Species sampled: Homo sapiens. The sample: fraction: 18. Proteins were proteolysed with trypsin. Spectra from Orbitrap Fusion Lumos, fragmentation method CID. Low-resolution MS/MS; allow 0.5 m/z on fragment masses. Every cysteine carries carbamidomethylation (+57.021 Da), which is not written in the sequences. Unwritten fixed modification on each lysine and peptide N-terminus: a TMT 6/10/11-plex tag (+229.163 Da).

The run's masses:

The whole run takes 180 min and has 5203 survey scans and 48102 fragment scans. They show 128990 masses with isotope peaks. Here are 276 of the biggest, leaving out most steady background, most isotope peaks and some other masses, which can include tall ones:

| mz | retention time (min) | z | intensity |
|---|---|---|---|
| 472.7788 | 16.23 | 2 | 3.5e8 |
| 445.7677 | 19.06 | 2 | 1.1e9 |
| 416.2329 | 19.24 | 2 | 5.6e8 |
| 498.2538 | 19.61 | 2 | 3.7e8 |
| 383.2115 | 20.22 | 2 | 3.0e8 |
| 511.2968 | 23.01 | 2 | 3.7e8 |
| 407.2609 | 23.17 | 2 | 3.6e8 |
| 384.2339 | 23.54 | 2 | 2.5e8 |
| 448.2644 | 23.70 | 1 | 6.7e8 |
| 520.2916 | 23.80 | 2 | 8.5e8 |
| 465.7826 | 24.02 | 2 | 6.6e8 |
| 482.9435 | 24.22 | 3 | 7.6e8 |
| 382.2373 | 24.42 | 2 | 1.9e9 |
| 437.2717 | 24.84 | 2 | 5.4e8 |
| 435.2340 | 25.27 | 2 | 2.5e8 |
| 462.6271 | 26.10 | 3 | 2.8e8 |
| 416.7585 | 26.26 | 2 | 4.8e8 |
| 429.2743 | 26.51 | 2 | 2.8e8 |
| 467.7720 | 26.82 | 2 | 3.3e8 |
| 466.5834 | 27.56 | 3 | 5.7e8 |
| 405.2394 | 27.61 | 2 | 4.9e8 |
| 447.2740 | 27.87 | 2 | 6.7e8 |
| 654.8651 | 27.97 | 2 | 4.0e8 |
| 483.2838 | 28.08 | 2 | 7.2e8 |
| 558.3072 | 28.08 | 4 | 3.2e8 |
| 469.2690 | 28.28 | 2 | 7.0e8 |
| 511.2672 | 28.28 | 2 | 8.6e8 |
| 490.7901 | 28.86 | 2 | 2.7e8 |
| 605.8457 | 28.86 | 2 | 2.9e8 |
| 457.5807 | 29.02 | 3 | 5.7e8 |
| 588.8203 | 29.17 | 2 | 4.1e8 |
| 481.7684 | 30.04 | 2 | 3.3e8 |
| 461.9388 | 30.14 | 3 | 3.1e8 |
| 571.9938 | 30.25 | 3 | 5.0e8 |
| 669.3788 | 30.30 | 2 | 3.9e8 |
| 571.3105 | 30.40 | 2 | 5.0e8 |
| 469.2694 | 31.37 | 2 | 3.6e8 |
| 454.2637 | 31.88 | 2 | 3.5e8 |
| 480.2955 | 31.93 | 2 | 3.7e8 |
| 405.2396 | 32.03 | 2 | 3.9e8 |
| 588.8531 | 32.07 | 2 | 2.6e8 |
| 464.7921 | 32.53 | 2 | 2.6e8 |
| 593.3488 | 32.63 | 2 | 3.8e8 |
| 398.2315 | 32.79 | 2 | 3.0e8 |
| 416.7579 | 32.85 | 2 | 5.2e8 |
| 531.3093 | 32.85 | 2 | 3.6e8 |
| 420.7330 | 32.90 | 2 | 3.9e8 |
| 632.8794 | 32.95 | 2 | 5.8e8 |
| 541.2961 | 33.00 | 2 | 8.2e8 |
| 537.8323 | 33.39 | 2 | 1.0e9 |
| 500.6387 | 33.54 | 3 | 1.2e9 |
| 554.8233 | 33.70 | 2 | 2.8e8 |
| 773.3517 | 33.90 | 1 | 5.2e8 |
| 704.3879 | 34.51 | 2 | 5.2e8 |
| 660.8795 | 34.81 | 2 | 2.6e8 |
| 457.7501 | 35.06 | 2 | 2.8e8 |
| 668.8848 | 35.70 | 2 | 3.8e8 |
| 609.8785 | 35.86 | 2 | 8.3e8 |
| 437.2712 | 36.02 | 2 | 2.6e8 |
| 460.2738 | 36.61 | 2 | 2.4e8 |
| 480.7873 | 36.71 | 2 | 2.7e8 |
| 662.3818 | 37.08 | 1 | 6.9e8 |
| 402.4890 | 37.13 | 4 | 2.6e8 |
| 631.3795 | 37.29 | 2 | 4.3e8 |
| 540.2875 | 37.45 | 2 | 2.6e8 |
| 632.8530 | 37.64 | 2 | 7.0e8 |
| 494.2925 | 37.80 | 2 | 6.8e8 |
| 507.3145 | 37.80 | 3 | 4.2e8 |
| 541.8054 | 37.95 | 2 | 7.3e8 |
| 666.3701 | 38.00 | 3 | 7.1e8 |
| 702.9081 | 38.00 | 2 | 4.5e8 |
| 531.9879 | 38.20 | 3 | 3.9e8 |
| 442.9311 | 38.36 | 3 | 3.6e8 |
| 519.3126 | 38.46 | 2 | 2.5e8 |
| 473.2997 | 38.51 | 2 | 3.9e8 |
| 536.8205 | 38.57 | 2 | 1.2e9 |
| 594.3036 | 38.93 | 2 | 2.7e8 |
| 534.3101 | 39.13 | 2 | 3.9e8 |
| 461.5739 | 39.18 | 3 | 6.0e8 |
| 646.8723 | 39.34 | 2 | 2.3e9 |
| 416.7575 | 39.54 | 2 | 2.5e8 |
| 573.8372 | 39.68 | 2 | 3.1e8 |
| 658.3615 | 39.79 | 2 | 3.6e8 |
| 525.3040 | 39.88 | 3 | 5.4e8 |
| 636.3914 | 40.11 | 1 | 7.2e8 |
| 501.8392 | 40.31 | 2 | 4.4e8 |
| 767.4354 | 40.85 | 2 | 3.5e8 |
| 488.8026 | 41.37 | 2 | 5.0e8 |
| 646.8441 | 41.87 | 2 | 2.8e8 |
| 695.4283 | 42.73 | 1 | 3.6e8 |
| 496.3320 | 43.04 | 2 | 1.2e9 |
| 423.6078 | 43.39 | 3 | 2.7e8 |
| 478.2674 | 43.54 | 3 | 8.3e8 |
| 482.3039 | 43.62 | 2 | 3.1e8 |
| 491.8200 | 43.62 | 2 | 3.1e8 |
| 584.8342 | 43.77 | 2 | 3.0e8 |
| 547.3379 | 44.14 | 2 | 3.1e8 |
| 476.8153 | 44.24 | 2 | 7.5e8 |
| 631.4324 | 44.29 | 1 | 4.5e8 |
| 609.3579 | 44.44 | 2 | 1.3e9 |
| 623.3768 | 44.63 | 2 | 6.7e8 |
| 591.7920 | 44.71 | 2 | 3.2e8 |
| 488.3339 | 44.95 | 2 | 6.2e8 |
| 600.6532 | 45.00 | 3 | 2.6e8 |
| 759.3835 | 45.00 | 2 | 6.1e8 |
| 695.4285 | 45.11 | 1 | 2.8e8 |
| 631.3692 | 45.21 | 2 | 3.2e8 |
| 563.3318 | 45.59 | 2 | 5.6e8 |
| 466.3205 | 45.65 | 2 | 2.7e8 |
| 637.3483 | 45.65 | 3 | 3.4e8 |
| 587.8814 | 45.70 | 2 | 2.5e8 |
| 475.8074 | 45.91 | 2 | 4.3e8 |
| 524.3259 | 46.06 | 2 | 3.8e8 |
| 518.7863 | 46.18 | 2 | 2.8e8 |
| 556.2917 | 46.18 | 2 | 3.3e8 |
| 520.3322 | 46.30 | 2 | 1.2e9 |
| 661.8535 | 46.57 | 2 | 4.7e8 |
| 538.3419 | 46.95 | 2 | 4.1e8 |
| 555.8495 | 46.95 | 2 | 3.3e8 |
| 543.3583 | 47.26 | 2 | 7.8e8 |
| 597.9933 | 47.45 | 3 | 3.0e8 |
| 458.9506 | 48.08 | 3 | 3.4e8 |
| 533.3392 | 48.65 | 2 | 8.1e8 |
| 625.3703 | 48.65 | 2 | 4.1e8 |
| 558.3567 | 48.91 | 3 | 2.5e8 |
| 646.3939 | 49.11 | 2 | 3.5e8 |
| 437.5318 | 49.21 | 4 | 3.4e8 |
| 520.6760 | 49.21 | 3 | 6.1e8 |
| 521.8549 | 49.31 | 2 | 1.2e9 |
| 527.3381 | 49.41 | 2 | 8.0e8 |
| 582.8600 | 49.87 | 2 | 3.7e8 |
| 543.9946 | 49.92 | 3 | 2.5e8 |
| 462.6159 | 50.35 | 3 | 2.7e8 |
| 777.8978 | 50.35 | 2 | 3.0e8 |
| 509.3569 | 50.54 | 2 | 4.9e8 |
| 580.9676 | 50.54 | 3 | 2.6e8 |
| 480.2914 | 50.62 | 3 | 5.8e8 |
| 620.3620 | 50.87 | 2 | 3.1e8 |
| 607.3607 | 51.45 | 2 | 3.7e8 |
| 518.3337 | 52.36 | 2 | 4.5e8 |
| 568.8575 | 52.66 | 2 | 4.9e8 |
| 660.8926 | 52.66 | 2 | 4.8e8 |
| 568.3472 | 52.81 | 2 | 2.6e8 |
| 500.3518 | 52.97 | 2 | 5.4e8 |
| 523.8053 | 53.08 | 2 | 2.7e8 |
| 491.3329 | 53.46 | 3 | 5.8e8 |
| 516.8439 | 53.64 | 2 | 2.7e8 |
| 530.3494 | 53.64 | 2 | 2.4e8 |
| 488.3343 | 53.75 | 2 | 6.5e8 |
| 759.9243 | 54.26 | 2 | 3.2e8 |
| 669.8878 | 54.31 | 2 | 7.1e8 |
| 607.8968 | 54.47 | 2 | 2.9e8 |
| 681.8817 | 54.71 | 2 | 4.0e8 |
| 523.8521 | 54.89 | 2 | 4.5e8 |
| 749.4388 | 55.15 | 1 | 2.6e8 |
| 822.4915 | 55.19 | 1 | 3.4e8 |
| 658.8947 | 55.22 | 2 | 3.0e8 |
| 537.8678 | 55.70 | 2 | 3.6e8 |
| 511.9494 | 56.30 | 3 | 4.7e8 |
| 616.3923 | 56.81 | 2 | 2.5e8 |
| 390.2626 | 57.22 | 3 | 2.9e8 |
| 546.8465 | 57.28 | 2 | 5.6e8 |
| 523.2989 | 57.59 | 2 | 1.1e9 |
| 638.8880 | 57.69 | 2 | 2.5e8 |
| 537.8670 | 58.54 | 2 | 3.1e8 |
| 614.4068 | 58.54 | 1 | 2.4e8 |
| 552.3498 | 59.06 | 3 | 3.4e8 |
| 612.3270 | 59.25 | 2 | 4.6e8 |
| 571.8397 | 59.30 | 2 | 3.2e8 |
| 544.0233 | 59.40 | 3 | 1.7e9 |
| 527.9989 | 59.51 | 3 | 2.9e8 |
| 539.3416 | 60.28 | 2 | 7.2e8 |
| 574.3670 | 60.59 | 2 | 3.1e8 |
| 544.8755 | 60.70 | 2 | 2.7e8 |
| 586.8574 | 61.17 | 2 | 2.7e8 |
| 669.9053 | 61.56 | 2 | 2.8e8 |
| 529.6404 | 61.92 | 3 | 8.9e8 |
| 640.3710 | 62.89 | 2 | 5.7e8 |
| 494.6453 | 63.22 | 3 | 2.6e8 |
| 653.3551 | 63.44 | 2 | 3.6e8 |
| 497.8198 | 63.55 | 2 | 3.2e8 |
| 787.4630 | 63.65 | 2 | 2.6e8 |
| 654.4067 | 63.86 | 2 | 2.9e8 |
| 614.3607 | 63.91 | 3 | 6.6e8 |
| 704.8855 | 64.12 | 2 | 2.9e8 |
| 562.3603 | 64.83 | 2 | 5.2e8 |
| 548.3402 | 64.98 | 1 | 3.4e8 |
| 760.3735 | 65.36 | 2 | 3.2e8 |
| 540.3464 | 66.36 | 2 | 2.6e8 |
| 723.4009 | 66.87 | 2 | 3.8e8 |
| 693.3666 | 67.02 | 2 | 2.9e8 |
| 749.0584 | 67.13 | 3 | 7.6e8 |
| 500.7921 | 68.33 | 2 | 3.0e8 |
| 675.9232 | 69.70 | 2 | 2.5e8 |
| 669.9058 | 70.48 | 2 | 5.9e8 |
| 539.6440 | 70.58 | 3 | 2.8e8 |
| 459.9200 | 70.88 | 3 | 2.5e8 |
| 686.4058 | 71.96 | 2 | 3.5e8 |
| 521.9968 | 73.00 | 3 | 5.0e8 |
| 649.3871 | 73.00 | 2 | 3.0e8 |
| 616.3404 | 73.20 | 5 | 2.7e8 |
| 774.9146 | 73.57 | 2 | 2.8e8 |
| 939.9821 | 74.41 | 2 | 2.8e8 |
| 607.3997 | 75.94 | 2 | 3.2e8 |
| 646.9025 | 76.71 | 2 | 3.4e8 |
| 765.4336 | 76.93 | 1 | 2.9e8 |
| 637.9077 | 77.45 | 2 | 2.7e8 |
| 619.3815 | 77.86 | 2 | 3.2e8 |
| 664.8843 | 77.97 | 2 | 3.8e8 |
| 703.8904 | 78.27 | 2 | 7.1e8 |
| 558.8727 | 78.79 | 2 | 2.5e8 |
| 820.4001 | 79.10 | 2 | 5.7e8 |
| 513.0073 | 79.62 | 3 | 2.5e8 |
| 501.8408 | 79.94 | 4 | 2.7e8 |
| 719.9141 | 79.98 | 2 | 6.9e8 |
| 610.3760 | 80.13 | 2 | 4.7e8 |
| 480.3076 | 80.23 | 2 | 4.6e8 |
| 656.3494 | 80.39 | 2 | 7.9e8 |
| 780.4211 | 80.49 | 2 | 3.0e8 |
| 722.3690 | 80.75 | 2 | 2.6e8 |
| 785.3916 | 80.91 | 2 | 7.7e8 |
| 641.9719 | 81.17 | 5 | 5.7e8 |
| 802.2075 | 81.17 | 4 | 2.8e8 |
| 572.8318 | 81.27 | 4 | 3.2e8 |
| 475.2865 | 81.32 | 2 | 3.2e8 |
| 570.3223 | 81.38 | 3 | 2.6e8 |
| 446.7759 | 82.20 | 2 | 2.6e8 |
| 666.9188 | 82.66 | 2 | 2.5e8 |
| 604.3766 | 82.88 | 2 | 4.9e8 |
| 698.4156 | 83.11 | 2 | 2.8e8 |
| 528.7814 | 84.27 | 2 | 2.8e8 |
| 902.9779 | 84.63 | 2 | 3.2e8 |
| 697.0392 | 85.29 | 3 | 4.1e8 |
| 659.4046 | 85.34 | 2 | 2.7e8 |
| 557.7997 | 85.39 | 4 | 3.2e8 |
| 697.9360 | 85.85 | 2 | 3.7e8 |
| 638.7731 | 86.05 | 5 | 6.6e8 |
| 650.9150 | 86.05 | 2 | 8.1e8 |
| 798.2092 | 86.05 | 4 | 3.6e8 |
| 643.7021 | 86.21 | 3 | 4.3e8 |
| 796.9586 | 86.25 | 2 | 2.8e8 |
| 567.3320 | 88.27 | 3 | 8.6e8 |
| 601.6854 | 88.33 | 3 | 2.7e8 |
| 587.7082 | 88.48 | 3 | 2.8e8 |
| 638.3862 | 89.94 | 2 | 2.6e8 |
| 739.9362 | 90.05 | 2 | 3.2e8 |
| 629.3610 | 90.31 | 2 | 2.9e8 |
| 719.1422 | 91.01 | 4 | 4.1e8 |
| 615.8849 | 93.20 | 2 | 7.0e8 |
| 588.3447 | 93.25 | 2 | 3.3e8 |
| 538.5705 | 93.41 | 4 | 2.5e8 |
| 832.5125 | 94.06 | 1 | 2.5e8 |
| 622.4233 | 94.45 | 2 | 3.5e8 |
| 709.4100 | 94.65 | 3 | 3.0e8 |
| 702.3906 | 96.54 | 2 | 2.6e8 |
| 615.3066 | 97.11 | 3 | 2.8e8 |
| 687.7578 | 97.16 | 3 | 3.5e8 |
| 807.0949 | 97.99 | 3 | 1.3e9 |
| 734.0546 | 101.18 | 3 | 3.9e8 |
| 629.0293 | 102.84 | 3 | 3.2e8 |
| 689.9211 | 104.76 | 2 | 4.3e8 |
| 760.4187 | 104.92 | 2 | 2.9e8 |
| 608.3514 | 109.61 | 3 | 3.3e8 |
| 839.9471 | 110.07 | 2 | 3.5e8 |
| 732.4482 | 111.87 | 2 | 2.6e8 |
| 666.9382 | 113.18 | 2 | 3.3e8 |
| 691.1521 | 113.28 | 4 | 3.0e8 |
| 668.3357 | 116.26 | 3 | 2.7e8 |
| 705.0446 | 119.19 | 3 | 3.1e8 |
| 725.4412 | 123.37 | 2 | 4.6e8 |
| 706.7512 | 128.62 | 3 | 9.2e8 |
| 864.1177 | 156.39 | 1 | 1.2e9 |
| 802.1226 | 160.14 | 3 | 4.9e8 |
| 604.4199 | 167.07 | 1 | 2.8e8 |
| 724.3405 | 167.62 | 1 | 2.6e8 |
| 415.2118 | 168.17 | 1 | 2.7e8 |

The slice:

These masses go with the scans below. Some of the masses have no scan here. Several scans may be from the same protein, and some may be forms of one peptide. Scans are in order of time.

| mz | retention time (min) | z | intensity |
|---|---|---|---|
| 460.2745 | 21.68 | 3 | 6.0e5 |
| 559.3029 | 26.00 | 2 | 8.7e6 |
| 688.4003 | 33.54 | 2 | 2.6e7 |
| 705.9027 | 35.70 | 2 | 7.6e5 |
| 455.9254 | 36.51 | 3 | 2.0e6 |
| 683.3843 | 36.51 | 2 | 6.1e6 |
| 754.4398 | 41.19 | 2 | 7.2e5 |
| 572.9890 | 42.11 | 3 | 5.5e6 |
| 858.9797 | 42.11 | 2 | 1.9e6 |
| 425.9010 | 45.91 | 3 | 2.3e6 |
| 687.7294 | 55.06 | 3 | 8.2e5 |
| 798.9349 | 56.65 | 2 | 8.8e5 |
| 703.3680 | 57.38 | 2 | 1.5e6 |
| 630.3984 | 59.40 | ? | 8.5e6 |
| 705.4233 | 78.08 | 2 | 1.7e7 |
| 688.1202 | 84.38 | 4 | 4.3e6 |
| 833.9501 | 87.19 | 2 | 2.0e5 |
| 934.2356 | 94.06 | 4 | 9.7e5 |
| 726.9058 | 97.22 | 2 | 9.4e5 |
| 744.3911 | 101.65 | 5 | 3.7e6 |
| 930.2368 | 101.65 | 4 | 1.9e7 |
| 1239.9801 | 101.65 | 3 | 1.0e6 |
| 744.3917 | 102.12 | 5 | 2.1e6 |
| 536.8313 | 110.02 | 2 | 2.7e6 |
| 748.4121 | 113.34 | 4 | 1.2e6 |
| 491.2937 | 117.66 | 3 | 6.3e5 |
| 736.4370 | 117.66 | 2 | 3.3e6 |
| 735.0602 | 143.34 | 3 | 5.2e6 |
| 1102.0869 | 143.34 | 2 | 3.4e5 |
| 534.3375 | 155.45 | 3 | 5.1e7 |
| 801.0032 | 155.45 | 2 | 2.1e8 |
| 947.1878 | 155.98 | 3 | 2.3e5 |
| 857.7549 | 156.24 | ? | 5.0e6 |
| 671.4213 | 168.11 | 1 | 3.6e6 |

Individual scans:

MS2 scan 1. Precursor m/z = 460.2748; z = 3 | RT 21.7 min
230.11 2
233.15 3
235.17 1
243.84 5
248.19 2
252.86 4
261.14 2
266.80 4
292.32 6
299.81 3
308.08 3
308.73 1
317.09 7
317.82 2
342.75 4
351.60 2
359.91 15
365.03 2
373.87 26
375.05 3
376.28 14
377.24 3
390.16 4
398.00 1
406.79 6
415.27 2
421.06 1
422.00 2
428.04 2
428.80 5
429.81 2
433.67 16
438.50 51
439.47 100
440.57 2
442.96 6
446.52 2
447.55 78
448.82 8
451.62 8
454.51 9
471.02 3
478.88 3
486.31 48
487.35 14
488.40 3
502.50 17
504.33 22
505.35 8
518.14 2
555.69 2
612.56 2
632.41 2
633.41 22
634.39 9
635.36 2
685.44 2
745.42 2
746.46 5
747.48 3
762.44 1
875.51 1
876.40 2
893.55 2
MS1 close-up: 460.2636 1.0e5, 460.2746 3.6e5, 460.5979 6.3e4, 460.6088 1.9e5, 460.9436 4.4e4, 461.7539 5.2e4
Assignment: EQFLQQK (0.95)
Peak annotations:
y2++ 252.86
y1 376.28
y1 isotope 377.24
b5++ 438.50
precursor-H2O+++ 454.51
y2-H2O 486.31
b6++ 502.50
y2 504.33
y2 isotope 505.35
y3 632.41

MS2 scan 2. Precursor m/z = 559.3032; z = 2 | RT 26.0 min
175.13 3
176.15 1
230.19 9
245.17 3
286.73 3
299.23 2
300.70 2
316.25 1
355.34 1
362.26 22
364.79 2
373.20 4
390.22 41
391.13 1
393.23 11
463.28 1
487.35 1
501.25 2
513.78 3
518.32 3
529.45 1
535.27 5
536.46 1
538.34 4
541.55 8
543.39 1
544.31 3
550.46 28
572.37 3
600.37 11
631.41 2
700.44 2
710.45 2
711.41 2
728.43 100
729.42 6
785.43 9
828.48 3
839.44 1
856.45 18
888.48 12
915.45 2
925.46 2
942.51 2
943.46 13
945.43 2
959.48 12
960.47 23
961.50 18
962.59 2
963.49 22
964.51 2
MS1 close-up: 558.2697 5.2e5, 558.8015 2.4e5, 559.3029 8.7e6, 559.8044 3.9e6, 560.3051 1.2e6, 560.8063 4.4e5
Assignment: CPLQGASR (0.99)
Peak annotations:
y1 175.13
y2-NH3 245.17
a1 362.26
y4-NH3 373.20
y4 or b1 390.22
y5 518.32
precursor-H2O++ 550.46
a3 572.37
b3 600.37
a4 700.44
y7 728.43
y7 isotope 729.42
b5 785.43
a6 828.48
b6 856.45
a7 915.45
b7 943.46

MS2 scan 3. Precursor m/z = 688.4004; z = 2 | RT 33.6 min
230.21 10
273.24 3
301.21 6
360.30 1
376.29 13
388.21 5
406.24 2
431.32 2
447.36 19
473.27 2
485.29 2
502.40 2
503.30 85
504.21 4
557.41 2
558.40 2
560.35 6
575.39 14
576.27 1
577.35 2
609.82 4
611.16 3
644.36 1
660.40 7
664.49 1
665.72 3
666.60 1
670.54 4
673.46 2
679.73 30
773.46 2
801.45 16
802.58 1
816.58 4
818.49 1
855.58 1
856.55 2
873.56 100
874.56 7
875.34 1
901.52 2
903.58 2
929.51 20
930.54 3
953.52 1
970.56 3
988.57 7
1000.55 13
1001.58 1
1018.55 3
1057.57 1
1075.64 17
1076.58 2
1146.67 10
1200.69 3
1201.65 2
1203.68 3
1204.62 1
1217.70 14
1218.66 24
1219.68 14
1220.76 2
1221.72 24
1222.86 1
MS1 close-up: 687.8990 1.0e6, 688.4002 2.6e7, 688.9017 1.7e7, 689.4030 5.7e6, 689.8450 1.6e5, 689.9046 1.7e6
Assignment: ASDGQLQAK (0.99)
Peak annotations:
a1 273.24
b1 301.21
a2 360.30
y1 376.29
b2 388.21
y2 447.36
b3-H2O 485.29
b3 503.30
b3 isotope 504.21
y3-NH3 558.40
b4 560.35
y3 575.39
y3 isotope 576.27
a5 660.40
precursor-H2O++ 679.73
b6 801.45
b6 isotope 802.58
y5 816.58
y6-NH3 856.55
y6 873.56
y6 isotope 874.56
b7 929.51
b7 isotope 930.54
y7-H2O 970.56
y7 988.57
b8 1000.55
b8 isotope 1001.58
y8 1075.64
y8 isotope 1076.58

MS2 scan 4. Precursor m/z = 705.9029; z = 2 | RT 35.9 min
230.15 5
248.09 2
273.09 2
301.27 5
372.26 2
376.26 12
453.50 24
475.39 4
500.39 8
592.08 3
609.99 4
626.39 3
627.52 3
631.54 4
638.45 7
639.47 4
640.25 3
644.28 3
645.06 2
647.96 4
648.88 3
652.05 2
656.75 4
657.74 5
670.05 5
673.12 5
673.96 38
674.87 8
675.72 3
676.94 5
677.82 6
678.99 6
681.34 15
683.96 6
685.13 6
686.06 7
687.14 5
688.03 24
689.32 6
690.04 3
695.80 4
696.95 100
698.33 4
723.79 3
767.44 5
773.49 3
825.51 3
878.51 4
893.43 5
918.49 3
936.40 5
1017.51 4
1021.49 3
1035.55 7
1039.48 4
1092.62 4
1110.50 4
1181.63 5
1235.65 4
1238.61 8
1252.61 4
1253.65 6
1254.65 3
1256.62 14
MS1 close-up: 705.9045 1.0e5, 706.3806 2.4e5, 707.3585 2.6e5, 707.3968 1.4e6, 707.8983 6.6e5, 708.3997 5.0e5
Assignment: unknown

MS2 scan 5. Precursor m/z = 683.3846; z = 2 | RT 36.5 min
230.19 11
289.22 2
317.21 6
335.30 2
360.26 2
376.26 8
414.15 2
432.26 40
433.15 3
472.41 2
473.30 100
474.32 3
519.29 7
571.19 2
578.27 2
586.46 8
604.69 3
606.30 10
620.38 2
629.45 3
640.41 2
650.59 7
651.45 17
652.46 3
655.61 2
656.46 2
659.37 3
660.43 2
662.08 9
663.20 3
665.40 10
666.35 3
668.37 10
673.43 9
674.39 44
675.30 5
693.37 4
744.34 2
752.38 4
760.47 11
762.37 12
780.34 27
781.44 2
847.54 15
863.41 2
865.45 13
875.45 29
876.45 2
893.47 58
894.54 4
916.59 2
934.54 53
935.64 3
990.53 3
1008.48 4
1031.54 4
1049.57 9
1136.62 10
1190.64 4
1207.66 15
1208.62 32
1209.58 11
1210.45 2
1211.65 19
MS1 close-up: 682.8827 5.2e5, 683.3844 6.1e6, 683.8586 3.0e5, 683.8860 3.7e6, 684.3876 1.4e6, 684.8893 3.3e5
Assignment: SDSSSSLPK (0.99)
Peak annotations:
a1 289.22
b1 317.21
y1 376.26
b2 432.26
b2 isotope 433.15
y2 473.30
y2 isotope 474.32
b3 519.29
a4 578.27
y3 586.46
b4 606.30
y4 673.43
precursor-H2O++ 674.39
b5 693.37
a6 752.38
y5 760.47
b6-H2O 762.37
b6 780.34
b6 isotope 781.44
y6 847.54
a7 865.45
b7-H2O 875.45
b7 893.47
b7 isotope 894.54
y7-H2O 916.59
y7 934.54
y7 isotope 935.64
b8 990.53
y8-H2O 1031.54
y8 1049.57

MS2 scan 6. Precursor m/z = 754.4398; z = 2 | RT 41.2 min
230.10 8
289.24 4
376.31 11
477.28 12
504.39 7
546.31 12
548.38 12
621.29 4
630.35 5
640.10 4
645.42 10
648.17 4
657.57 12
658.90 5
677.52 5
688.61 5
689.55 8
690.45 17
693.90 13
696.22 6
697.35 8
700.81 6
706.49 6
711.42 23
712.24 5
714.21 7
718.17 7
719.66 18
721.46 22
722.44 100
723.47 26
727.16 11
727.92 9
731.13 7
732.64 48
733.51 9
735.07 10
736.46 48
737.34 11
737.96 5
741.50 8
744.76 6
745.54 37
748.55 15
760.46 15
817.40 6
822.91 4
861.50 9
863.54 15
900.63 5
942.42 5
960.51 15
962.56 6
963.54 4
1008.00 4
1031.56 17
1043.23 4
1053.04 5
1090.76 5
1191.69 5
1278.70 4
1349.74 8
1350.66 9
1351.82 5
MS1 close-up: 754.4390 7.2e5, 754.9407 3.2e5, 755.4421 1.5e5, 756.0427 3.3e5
Assignment: STQVDTVATK (0.99)
Peak annotations:
a1 289.24
y1 376.31
y2 477.28
b3 546.31
y3 548.38
y4-NH3 630.35
b4 645.42
precursor-H2O++ 745.54
y5 748.55
b5 760.46
b6 861.50
y6 863.54
b7 960.51
y7 962.56
y7 isotope 963.54
b8 1031.56
y8 1090.76
y9 1191.69

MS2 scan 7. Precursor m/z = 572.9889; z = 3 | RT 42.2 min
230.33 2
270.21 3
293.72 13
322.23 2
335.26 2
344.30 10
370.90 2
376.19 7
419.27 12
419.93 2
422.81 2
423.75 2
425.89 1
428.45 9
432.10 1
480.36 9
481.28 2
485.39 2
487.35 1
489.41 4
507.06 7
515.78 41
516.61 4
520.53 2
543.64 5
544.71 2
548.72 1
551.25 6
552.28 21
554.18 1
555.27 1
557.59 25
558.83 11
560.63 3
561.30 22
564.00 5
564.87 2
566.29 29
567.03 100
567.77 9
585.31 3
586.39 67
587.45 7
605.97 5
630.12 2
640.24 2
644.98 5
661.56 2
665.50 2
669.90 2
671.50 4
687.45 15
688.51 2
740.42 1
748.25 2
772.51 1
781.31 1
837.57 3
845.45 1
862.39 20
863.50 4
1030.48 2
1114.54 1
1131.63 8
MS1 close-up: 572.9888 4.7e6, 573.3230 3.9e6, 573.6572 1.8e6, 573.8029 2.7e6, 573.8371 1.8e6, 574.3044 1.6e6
Assignment: GEASSSNPATPIK (0.99)
Peak annotations:
y3++ 293.72
y4++ 344.30
y1 376.19
y6-H2O++ 419.27
y6++ 428.45
b8++ 480.36
y7++ 485.39
y2 489.41
b9++ 515.78
b10++ 566.29
precursor-H2O+++ 567.03
y3 586.39
y3 isotope 587.45
b11-H2O++ 605.97
b12++ 671.50
y4 687.45
y4 isotope 688.51
y6-H2O 837.57
b7 862.39
b7 isotope 863.50
b9 1030.48
b10 1131.63

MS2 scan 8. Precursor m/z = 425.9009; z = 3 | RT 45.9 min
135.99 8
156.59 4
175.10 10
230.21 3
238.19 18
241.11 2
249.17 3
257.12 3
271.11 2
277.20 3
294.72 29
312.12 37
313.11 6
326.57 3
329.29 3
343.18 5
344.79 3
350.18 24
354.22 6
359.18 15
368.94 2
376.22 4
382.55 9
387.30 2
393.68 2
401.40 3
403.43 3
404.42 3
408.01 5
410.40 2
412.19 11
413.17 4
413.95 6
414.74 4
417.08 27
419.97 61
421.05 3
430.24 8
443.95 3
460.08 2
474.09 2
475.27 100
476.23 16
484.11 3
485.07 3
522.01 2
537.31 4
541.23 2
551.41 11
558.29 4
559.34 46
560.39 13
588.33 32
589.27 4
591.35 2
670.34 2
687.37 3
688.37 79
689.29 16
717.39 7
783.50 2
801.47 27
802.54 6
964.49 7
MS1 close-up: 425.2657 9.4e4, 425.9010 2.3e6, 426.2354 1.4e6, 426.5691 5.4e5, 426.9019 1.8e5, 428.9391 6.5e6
Assignment: LSEELYHR (0.99)
Peak annotations:
imm. Y 135.99
y2++ 156.59
y1 175.10
y3++ 238.19
y4++ 294.72
y2 312.12
b1 343.18
b4++ 344.79
y5-H2O++ 350.18
y5++ 359.18
b2-H2O 412.19
b2-H2O isotope 413.17
precursor-H2O+++ 419.97
b2 430.24
y3 475.27
y3 isotope 476.23
b7++ 551.41
b3 559.34
b3 isotope 560.39
y4 588.33
y4 isotope 589.27
b4-H2O 670.34
b4 688.37
b4 isotope 689.29
y5 717.39
b5 801.47
b5 isotope 802.54
b6 964.49

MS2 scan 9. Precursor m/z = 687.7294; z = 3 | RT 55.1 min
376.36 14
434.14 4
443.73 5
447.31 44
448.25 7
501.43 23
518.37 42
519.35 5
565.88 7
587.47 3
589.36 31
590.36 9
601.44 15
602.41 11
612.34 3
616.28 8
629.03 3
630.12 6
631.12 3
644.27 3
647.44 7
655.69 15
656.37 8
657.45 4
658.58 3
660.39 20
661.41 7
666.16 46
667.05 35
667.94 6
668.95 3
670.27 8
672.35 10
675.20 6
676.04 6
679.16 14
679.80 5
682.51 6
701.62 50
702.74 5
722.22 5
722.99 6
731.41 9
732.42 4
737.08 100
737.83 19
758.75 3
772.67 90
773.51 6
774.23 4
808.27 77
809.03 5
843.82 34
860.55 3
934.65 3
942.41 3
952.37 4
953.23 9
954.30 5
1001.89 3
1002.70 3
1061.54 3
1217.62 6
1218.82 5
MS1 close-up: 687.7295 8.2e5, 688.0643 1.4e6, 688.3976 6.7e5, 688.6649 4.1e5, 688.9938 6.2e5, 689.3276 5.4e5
Assignment: KVAEDEAEAAAAAK (0.99)
Peak annotations:
y1 376.36
y2 447.31
y2 isotope 448.25
b5++ 501.43
y3 518.37
y3 isotope 519.35
b6++ 565.88
b1 587.47
y4 589.36
y4 isotope 590.36
b7++ 601.44
y5 660.39
y5 isotope 661.41
b8++ 666.16
b9++ 701.62
y6 731.41
y6 isotope 732.42
b10++ 737.08
y13++ 737.83
b11++ 772.67
b12++ 808.27
b13++ 843.82
y7 860.55

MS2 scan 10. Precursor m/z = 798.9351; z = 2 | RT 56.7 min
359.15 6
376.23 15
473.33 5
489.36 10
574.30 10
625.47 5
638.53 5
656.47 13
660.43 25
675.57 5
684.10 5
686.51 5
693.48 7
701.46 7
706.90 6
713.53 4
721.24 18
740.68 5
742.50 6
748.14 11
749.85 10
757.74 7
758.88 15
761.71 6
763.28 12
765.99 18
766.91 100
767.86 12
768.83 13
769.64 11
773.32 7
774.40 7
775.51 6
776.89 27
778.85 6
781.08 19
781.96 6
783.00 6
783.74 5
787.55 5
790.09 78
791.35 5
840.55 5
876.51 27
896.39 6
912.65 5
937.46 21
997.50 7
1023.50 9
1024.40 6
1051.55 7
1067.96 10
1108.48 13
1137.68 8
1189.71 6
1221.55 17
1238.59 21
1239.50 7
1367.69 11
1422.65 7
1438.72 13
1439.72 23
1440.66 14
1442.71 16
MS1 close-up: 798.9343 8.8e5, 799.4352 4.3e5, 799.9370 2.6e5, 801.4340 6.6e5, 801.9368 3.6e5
Assignment: ETNFSEGNLK (0.99)
Peak annotations:
b1 359.15
y1 376.23
y2 489.36
b3 574.30
y4 660.43
a4 693.48
b4 721.24
precursor-H2O++ 790.09
b5-NH3 791.35
y6 876.51
b6 937.46
y7 1023.50
y7 isotope 1024.40
b8 1108.48
y8 1137.68
b9 1221.55
y9 1238.59
y9 isotope 1239.50

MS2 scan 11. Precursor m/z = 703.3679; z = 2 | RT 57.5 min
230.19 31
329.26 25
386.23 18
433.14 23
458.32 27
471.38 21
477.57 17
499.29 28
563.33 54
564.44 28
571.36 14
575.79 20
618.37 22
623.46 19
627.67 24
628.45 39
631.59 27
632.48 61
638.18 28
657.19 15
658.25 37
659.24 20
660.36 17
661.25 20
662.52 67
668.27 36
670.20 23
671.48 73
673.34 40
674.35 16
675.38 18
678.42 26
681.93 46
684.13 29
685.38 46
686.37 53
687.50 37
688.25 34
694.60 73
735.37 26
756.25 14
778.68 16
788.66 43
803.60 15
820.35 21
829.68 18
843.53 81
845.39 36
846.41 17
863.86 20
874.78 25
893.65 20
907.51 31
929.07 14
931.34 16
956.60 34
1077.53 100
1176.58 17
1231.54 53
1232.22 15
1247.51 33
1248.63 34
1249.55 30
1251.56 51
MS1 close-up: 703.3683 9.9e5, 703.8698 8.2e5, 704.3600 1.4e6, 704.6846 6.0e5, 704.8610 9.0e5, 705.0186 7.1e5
Assignment: VGLSQELCDR (0.99)
Peak annotations:
b1 329.26
b2 386.23
y3-NH3 433.14
a3 471.38
b3 499.29
y4 563.33
precursor-H2O++ 694.60
y6 820.35
b6 843.53
y7 907.51
b7 956.60
y9 1077.53
b9 1231.54

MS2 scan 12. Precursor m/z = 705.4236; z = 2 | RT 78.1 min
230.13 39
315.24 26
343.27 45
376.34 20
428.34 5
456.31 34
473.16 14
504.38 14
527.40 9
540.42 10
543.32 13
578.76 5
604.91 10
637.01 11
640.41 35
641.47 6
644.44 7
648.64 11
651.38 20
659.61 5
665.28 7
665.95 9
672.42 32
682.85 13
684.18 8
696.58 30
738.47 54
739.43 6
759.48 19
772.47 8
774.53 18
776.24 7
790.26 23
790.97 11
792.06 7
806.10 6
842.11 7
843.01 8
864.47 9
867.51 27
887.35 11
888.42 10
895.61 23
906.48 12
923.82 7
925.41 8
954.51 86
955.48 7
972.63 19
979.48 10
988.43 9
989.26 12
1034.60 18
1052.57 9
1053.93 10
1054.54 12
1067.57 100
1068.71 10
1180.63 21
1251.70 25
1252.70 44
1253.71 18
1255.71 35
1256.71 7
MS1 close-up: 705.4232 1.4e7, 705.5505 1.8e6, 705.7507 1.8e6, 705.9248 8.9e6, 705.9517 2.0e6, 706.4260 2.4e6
Assignment: IISESFQK (0.99)
Peak annotations:
a1 315.24
b1 343.27
y1 376.34
a2 428.34
b2 456.31
y2 504.38
b3 543.32
a4 644.44
y3 651.38
b4 672.42
precursor-H2O++ 696.58
y4 738.47
y4 isotope 739.43
b5 759.48
y5 867.51
b6 906.48
y6 954.51
y6 isotope 955.48
b7 1034.60
y7 1067.57
y7 isotope 1068.71

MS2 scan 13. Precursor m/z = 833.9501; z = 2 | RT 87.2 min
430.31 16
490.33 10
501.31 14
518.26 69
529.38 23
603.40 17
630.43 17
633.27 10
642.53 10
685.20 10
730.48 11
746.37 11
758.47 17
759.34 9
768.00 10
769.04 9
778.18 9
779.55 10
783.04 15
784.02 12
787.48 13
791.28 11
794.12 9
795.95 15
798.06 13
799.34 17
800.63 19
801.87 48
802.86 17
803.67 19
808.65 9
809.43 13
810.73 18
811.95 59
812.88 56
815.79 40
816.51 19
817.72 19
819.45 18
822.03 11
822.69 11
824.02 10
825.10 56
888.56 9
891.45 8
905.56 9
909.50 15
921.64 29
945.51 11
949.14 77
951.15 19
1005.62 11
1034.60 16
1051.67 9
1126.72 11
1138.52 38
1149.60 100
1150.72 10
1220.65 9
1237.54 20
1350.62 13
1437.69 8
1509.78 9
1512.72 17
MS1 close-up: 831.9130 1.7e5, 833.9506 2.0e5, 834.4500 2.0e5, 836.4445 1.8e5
Assignment: SLVTQYLN(+0.98)ATGNR (0.99)
Peak annotations:
b2 430.31
a3 or y5-NH3 501.31
y5 518.26
b3 529.38
b4 630.43
y6 633.27
a5 730.48
y7 746.37
b5 758.47
b5 isotope 759.34
precursor-H2O++ 825.10
y8-H2O 891.45
y8 909.50
b6 921.64
b7 1034.60
y10 1138.52
b8 1149.60
b8 isotope 1150.72
b9 1220.65
y11 1237.54
y12 1350.62

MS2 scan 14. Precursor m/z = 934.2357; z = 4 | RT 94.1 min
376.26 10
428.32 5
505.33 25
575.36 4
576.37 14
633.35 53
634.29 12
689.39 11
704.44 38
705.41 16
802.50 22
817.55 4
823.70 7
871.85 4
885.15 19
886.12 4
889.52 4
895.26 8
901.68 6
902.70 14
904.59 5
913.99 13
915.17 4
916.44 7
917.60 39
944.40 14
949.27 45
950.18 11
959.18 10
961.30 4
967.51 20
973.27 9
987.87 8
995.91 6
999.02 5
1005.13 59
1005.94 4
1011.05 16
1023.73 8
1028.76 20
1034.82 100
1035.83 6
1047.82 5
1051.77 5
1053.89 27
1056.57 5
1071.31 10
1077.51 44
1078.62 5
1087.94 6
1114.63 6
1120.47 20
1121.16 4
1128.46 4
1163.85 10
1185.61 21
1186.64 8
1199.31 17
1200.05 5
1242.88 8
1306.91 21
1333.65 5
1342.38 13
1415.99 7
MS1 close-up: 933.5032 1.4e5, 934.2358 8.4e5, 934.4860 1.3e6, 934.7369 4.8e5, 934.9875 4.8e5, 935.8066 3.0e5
Assignment: EVELNELEPEKQPM(+15.99)NAASGAAM(+15.99)SLAGAEK (0.99)
Peak annotations:
y1 376.26
y2 505.33
y3 576.37
y4 633.35
y4 isotope 634.29
y5 704.44
y5 isotope 705.41
y6 817.55
b11++ 885.15
y7 904.59
b12++ 949.27
b7 1056.57
b14++ 1071.31
b16++ 1163.85
b8 1185.61
b8 isotope 1186.64
b17++ 1199.31
b18++ 1242.88
b20++ 1306.91
b21++ 1342.38
b22++ 1415.99

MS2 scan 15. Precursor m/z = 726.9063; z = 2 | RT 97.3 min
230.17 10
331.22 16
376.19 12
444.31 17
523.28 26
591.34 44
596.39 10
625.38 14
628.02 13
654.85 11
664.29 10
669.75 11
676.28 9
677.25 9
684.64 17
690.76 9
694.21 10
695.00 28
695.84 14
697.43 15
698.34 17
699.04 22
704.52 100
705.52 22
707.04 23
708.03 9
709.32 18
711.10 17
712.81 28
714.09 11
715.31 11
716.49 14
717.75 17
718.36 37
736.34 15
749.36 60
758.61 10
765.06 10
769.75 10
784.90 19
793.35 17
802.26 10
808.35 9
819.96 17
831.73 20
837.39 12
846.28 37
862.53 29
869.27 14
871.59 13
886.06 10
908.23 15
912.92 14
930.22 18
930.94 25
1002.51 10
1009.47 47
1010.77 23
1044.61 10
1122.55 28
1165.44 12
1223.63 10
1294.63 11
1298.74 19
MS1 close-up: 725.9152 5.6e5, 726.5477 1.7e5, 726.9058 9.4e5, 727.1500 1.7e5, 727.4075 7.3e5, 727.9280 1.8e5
Assignment: TLFIPENSFR (0.99)
Peak annotations:
b1 331.22
b2 444.31
y4 523.28
b3 591.34
b4 704.52
b4 isotope 705.52
precursor-H2O++ 718.36
y6 749.36
y7 862.53
y8 1009.47
b7 1044.61
y9 1122.55

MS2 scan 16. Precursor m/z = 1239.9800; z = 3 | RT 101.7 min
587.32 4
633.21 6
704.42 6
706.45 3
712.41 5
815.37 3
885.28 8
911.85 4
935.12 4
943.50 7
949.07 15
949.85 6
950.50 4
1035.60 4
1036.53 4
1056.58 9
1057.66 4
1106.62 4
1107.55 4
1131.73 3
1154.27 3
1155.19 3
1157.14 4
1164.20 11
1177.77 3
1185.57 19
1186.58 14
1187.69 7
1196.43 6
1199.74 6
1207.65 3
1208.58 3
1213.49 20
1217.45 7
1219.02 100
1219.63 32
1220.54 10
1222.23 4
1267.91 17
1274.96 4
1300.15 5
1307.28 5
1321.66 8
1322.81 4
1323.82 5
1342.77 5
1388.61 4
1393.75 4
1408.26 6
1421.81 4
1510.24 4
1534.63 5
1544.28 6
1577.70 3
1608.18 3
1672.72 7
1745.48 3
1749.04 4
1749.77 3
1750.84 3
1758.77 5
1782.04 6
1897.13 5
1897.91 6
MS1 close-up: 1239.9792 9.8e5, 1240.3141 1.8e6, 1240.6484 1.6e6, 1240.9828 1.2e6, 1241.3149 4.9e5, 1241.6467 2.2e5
Relative to scan 14, this peptide measures about 16.00 Da lighter. Recurring here: scan 14's b7, b8, b12++ and y5.
Assignment: EVELNELEPEKQPM(+15.99)NAASGAAMSLAGAEK (0.99)
Peak annotations:
b3 587.32
y5 704.42
b6 943.50
b12++ 949.07
y8 1035.60
b7 1056.58
b7 isotope 1057.66
y9 1106.62
y9 isotope 1107.55
y19++ 1154.27
y10 1177.77
b8 1185.57
b8 isotope 1186.58
y20++ 1219.02
y12 1321.66
y12 isotope 1322.81
b10-H2O 1393.75
y15 1577.70
b12 1897.13

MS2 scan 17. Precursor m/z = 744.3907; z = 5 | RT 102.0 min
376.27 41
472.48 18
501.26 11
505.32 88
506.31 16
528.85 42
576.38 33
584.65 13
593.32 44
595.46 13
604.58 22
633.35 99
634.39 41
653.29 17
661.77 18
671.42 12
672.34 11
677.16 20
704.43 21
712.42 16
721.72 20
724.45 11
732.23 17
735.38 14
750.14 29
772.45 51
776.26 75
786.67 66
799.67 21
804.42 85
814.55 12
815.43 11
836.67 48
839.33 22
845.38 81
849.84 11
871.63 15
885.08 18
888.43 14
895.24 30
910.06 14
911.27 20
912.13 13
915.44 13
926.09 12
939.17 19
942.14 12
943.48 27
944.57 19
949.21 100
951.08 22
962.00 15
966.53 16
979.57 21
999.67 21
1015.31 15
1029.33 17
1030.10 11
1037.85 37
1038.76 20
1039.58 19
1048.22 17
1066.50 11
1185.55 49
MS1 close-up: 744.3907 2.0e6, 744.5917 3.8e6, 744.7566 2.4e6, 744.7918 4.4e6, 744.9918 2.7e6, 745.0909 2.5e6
Same neutral mass as scan 16, in a different charge state and at about the same time. The peaks in common include that scan's b6, b8, b12++ and y5.
Assignment: EVELNELEPEKQPM(+15.99)NAASGAAMSLAGAEK (0.50); EVELNELEPEKQPMNAASGAAM(+15.99)SLAGAEK (0.40)
The site of the modification is ambiguous.
Peak annotations (top candidate):
y1 376.27
y2 505.32
y2 isotope 506.31
y3 576.38
y4 633.35
y4 isotope 634.39
y5 704.43
b5 814.55
y21+++ 845.38
b11++ 885.08
a6 915.44
b6 943.48
b6 isotope 944.57
b12++ 949.21
b8 1185.55

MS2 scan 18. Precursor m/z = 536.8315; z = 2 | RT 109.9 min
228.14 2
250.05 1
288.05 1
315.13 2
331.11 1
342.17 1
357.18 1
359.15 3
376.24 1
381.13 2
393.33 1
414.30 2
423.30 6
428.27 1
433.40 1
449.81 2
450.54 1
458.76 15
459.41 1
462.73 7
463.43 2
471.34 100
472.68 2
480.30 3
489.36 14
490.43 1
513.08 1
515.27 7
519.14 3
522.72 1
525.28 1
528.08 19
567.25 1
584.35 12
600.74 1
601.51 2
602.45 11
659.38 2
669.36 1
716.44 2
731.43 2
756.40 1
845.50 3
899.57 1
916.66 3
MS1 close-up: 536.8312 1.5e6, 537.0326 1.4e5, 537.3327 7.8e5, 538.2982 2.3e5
Assignment: EIELALR (0.80); ELELAIR (0.05)
Mass alone cannot separate the I and L versions.
Peak annotations (top candidate):
precursor-H2O++ 528.08
y5-NH3 or b3-NH3 584.35

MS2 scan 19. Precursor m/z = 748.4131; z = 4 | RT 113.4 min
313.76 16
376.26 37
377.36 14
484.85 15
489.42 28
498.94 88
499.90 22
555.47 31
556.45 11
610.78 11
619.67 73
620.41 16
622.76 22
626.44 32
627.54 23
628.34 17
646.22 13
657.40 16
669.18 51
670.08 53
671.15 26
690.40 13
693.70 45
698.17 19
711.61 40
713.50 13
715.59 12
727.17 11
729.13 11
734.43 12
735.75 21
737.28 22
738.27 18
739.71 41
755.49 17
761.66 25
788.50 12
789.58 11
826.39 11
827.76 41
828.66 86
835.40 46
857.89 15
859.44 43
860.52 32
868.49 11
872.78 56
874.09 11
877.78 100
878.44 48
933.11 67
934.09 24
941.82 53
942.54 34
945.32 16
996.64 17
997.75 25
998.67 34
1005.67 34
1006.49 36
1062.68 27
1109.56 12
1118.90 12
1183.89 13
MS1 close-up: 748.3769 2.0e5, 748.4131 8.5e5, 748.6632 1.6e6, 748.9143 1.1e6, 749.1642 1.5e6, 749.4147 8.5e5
Assignment: LQGEMAHIQVGQMTQAGLLEHLK (0.99)
Peak annotations:
y3++ 313.76
y1 376.26
y2 489.42
b7++ 498.94
b8++ or y8++ 555.47
b9++ or y9++ 619.67
y3 626.44
b4 657.40
b10++ 669.18
y10++ 670.08
y17+++ 711.61
y11++ 735.75
y4 755.49
b12++ 761.66
b5 788.50
y13++ 827.76
b6 859.44
y5 868.49
b22+++ 872.78
y14++ or b14++ 877.78
y15++ or b15++ 941.82
b7 or b17-H2O++ 996.64
b17++ 1005.67
b8 or y8 1109.56
b19++ 1118.90

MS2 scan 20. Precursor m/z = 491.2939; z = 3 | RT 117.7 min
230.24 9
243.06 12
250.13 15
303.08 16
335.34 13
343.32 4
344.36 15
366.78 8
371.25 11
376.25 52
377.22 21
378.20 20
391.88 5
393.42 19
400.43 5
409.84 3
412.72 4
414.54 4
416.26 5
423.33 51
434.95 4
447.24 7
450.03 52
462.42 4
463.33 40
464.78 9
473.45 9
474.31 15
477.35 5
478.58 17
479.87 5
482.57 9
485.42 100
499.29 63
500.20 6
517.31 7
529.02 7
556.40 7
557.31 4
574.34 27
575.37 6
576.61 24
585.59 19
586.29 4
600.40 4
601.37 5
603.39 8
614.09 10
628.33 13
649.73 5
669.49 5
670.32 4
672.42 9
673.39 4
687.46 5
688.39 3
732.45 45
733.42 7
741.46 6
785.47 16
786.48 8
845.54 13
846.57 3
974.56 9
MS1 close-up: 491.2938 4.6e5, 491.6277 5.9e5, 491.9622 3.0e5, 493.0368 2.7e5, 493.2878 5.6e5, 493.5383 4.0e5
Assignment: LEEAILGTIGAR (0.99)
Peak annotations:
y3 303.08
y7-H2O++ 335.34
b1 343.32
y7++ 344.36
b5++ 393.42
y4 416.26
b6++ 450.03
b7++ 478.58
precursor-H2O+++ 485.42
y5-H2O 499.29
y5-H2O isotope 500.20
y5 517.31
b8++ 529.02
y6 574.34
y6 isotope 575.37
b9-H2O++ 576.61
b9++ 585.59
b3 601.37
b10++ 614.09
b4 672.42
b4 isotope 673.39
y7 687.46
b5 785.47
b5 isotope 786.48

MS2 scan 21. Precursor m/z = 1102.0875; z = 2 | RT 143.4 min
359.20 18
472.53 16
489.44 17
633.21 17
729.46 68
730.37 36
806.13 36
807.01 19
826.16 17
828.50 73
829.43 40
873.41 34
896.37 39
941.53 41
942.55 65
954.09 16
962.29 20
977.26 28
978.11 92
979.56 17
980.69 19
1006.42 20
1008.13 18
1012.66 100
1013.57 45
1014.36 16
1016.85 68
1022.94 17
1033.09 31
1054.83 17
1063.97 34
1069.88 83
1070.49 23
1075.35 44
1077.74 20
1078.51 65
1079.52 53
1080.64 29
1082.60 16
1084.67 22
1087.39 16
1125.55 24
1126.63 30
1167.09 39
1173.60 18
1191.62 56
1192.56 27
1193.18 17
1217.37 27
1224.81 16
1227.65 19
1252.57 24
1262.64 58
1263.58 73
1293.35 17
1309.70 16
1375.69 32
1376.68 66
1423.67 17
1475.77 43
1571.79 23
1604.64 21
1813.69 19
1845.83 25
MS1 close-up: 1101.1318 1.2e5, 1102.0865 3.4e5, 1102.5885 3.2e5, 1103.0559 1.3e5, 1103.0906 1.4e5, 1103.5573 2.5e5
Assignment: ELQEVIALTSQELEESR (0.99)
Peak annotations:
b1 359.20
y8++ 489.44
y5 633.21
b4 729.46
b4 isotope 730.37
b5 828.50
b5 isotope 829.43
y7-NH3 873.41
b6 941.53
b7 1012.66
b7 isotope 1013.57
y9 1078.51
y9 isotope 1079.52
b8 1125.55
y10-H2O 1173.60
y10 1191.62
y10 isotope 1192.56
y11 1262.64
y12 1375.69

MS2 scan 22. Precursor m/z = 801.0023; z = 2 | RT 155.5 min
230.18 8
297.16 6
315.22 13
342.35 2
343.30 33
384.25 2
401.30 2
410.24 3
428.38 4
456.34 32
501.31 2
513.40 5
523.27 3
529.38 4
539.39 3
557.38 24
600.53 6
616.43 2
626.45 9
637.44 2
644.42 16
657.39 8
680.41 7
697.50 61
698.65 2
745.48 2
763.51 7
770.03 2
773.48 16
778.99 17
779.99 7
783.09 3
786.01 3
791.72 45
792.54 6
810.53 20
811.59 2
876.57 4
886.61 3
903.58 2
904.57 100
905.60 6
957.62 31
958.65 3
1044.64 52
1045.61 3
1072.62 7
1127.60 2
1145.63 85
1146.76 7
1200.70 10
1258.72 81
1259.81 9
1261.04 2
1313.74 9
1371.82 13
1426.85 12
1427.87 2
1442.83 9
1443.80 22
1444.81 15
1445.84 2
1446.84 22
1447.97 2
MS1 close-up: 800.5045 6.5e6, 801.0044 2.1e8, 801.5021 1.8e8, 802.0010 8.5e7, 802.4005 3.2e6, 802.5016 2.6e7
Assignment: LLTSFLPAQLLR (0.99)
Peak annotations:
a1 315.22
b1 343.30
y3-NH3 384.25
y3 401.30
a2 428.38
b2 456.34
b3-H2O 539.39
b3 557.38
y5 600.53
a4 616.43
b4-H2O 626.45
b4 644.42
y6-NH3 680.41
y6 697.50
y6 isotope 698.65
a5 763.51
b5-H2O 773.48
precursor-H2O++ 791.72
y7 810.53
y7 isotope 811.59
a6 876.57
b6-H2O 886.61
b6 904.57
b6 isotope 905.60
y8 957.62
y8 isotope 958.65
y9 1044.64
y9 isotope 1045.61
b8 1072.62
y10-H2O 1127.60
y10 1145.63
y10 isotope 1146.76
b9 1200.70
y11 1258.72
y11 isotope 1259.81
b10 1313.74
b11 1426.85
b11 isotope 1427.87

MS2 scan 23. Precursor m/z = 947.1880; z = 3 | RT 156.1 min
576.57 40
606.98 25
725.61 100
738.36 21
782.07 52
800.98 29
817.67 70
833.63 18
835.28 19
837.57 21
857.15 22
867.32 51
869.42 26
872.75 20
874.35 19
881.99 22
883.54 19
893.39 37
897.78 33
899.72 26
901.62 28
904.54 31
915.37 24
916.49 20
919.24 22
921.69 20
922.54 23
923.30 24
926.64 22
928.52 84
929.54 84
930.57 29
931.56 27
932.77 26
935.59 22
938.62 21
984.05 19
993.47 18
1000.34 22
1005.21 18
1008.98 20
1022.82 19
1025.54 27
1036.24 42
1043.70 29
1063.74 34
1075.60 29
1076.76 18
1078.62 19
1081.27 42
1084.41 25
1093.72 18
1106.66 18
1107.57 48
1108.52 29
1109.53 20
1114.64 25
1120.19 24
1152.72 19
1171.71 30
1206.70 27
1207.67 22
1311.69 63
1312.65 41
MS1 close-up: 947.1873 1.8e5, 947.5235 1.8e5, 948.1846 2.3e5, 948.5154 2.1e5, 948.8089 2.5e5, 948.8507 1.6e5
Assignment: ITPVQAVNVGQLLAVNAEEDAW(+3.99)LR (0.35)
Peak annotations:
b12++ 725.61
b13++ 782.07
b14++ 817.67
b15++ 867.32
y7 922.54
b7 938.62
y8 993.47
y9 1107.57
y9 isotope 1108.52
y10 1206.70
y10 isotope 1207.67

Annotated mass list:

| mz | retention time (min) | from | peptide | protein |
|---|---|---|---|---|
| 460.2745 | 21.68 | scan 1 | EQFLQQK | GOLGA3 |
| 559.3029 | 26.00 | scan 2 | CPLQGASR | CHPF2 |
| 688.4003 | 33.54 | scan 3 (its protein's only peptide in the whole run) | ASDGQLQAK | SH2D3A (rests on one peptide) |
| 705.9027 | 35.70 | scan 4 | not assigned | - |
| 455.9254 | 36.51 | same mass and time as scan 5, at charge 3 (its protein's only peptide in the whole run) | SDSSSSLPK | HJURP (rests on one peptide) |
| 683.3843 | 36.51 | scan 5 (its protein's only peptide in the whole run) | SDSSSSLPK | HJURP (rests on one peptide) |
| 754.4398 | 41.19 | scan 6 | STQVDTVATK | SLC3A2 |
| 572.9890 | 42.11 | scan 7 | GEASSSNPATPIK | GOLGA3 |
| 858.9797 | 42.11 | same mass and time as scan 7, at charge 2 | GEASSSNPATPIK | GOLGA3 |
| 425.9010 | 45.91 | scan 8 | LSEELYHR | CHPF2 |
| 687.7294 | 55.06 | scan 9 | KVAEDEAEAAAAAK | SLC3A2 |
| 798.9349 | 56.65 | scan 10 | ETNFSEGNLK | ASH1L |
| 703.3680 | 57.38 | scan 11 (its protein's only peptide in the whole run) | VGLSQELCDR | RAD51B (rests on one peptide) |
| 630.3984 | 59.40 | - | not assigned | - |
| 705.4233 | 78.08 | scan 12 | IISESFQK | CCT4 |
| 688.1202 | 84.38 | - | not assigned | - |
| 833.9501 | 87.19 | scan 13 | SLVTQYLN(+0.98)ATGNR | SLC3A2 |
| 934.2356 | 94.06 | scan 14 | EVELNELEPEKQPM(+15.99)NAASGAAM(+15.99)SLAGAEK | SLC3A2 |
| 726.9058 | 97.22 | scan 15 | TLFIPENSFR | ASH1L |
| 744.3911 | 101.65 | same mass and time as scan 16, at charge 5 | EVELNELEPEKQPM(+15.99)NAASGAAMSLAGAEK | SLC3A2 |
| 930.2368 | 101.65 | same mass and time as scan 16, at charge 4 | EVELNELEPEKQPM(+15.99)NAASGAAMSLAGAEK | SLC3A2 |
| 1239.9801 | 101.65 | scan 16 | EVELNELEPEKQPM(+15.99)NAASGAAMSLAGAEK | SLC3A2 |
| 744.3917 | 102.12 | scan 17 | EVELNELEPEKQPM(+15.99)NAASGAAMSLAGAEK (site uncertain) | SLC3A2 |
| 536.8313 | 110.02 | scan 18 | EIELALR (I or L uncertain) | CCT4 (or a close relative) |
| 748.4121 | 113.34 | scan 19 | LQGEMAHIQVGQMTQAGLLEHLK | GOLGA3 |
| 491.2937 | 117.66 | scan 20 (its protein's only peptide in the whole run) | LEEAILGTIGAR | DOCK6 (rests on one peptide) |
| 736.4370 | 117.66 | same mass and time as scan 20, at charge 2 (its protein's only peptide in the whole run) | LEEAILGTIGAR | DOCK6 (rests on one peptide) |
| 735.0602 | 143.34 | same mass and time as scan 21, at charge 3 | ELQEVIALTSQELEESR | GOLGA3 |
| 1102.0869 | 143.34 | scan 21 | ELQEVIALTSQELEESR | GOLGA3 |
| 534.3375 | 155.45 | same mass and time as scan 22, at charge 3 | LLTSFLPAQLLR | SLC3A2 |
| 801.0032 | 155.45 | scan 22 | LLTSFLPAQLLR | SLC3A2 |
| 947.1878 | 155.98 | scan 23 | ITPVQAVNVGQLLAVNAEEDAW(+3.99)LR (only a guess) | TDRD7, if the peptide is right |
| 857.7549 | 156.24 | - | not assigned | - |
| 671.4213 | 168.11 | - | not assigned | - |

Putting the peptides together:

- Scans 1, 7, 19 and 21: 4 peptides of Golgin subfamily A member 3 (GOLGA3, Q08378). These scans cover residues 592-614, 843-849, 1064-1080 and 1387-1399 of its 1498 residues.
- Scans 2 and 8: 2 peptides of Chondroitin sulfate glucuronyltransferase (CHPF2, Q9P2E5). These scans cover residues 393-400 and 737-744 of its 772 residues.
- Scans 6, 9, 13, 14, 16, 17 and 22: 5 peptides of Amino acid transporter heavy chain SLC3A2 (SLC3A2, P08195). These scans cover residues 112-140, 147-160, 320-329, 417-429 and 440-451 of its 630 residues.
- Scans 10 and 15: 2 peptides of Histone-lysine N-methyltransferase ASH1L (ASH1L, Q9NR48). These scans cover residues 77-86 and 2959-2968 of its 2969 residues.
- Scans 12 and 18: 2 peptides of T-complex protein 1 subunit delta (CCT4, P50991). These scans cover residues 132-139 and 429-435 of its 539 residues. 1 of the peptides could also come from a close relative.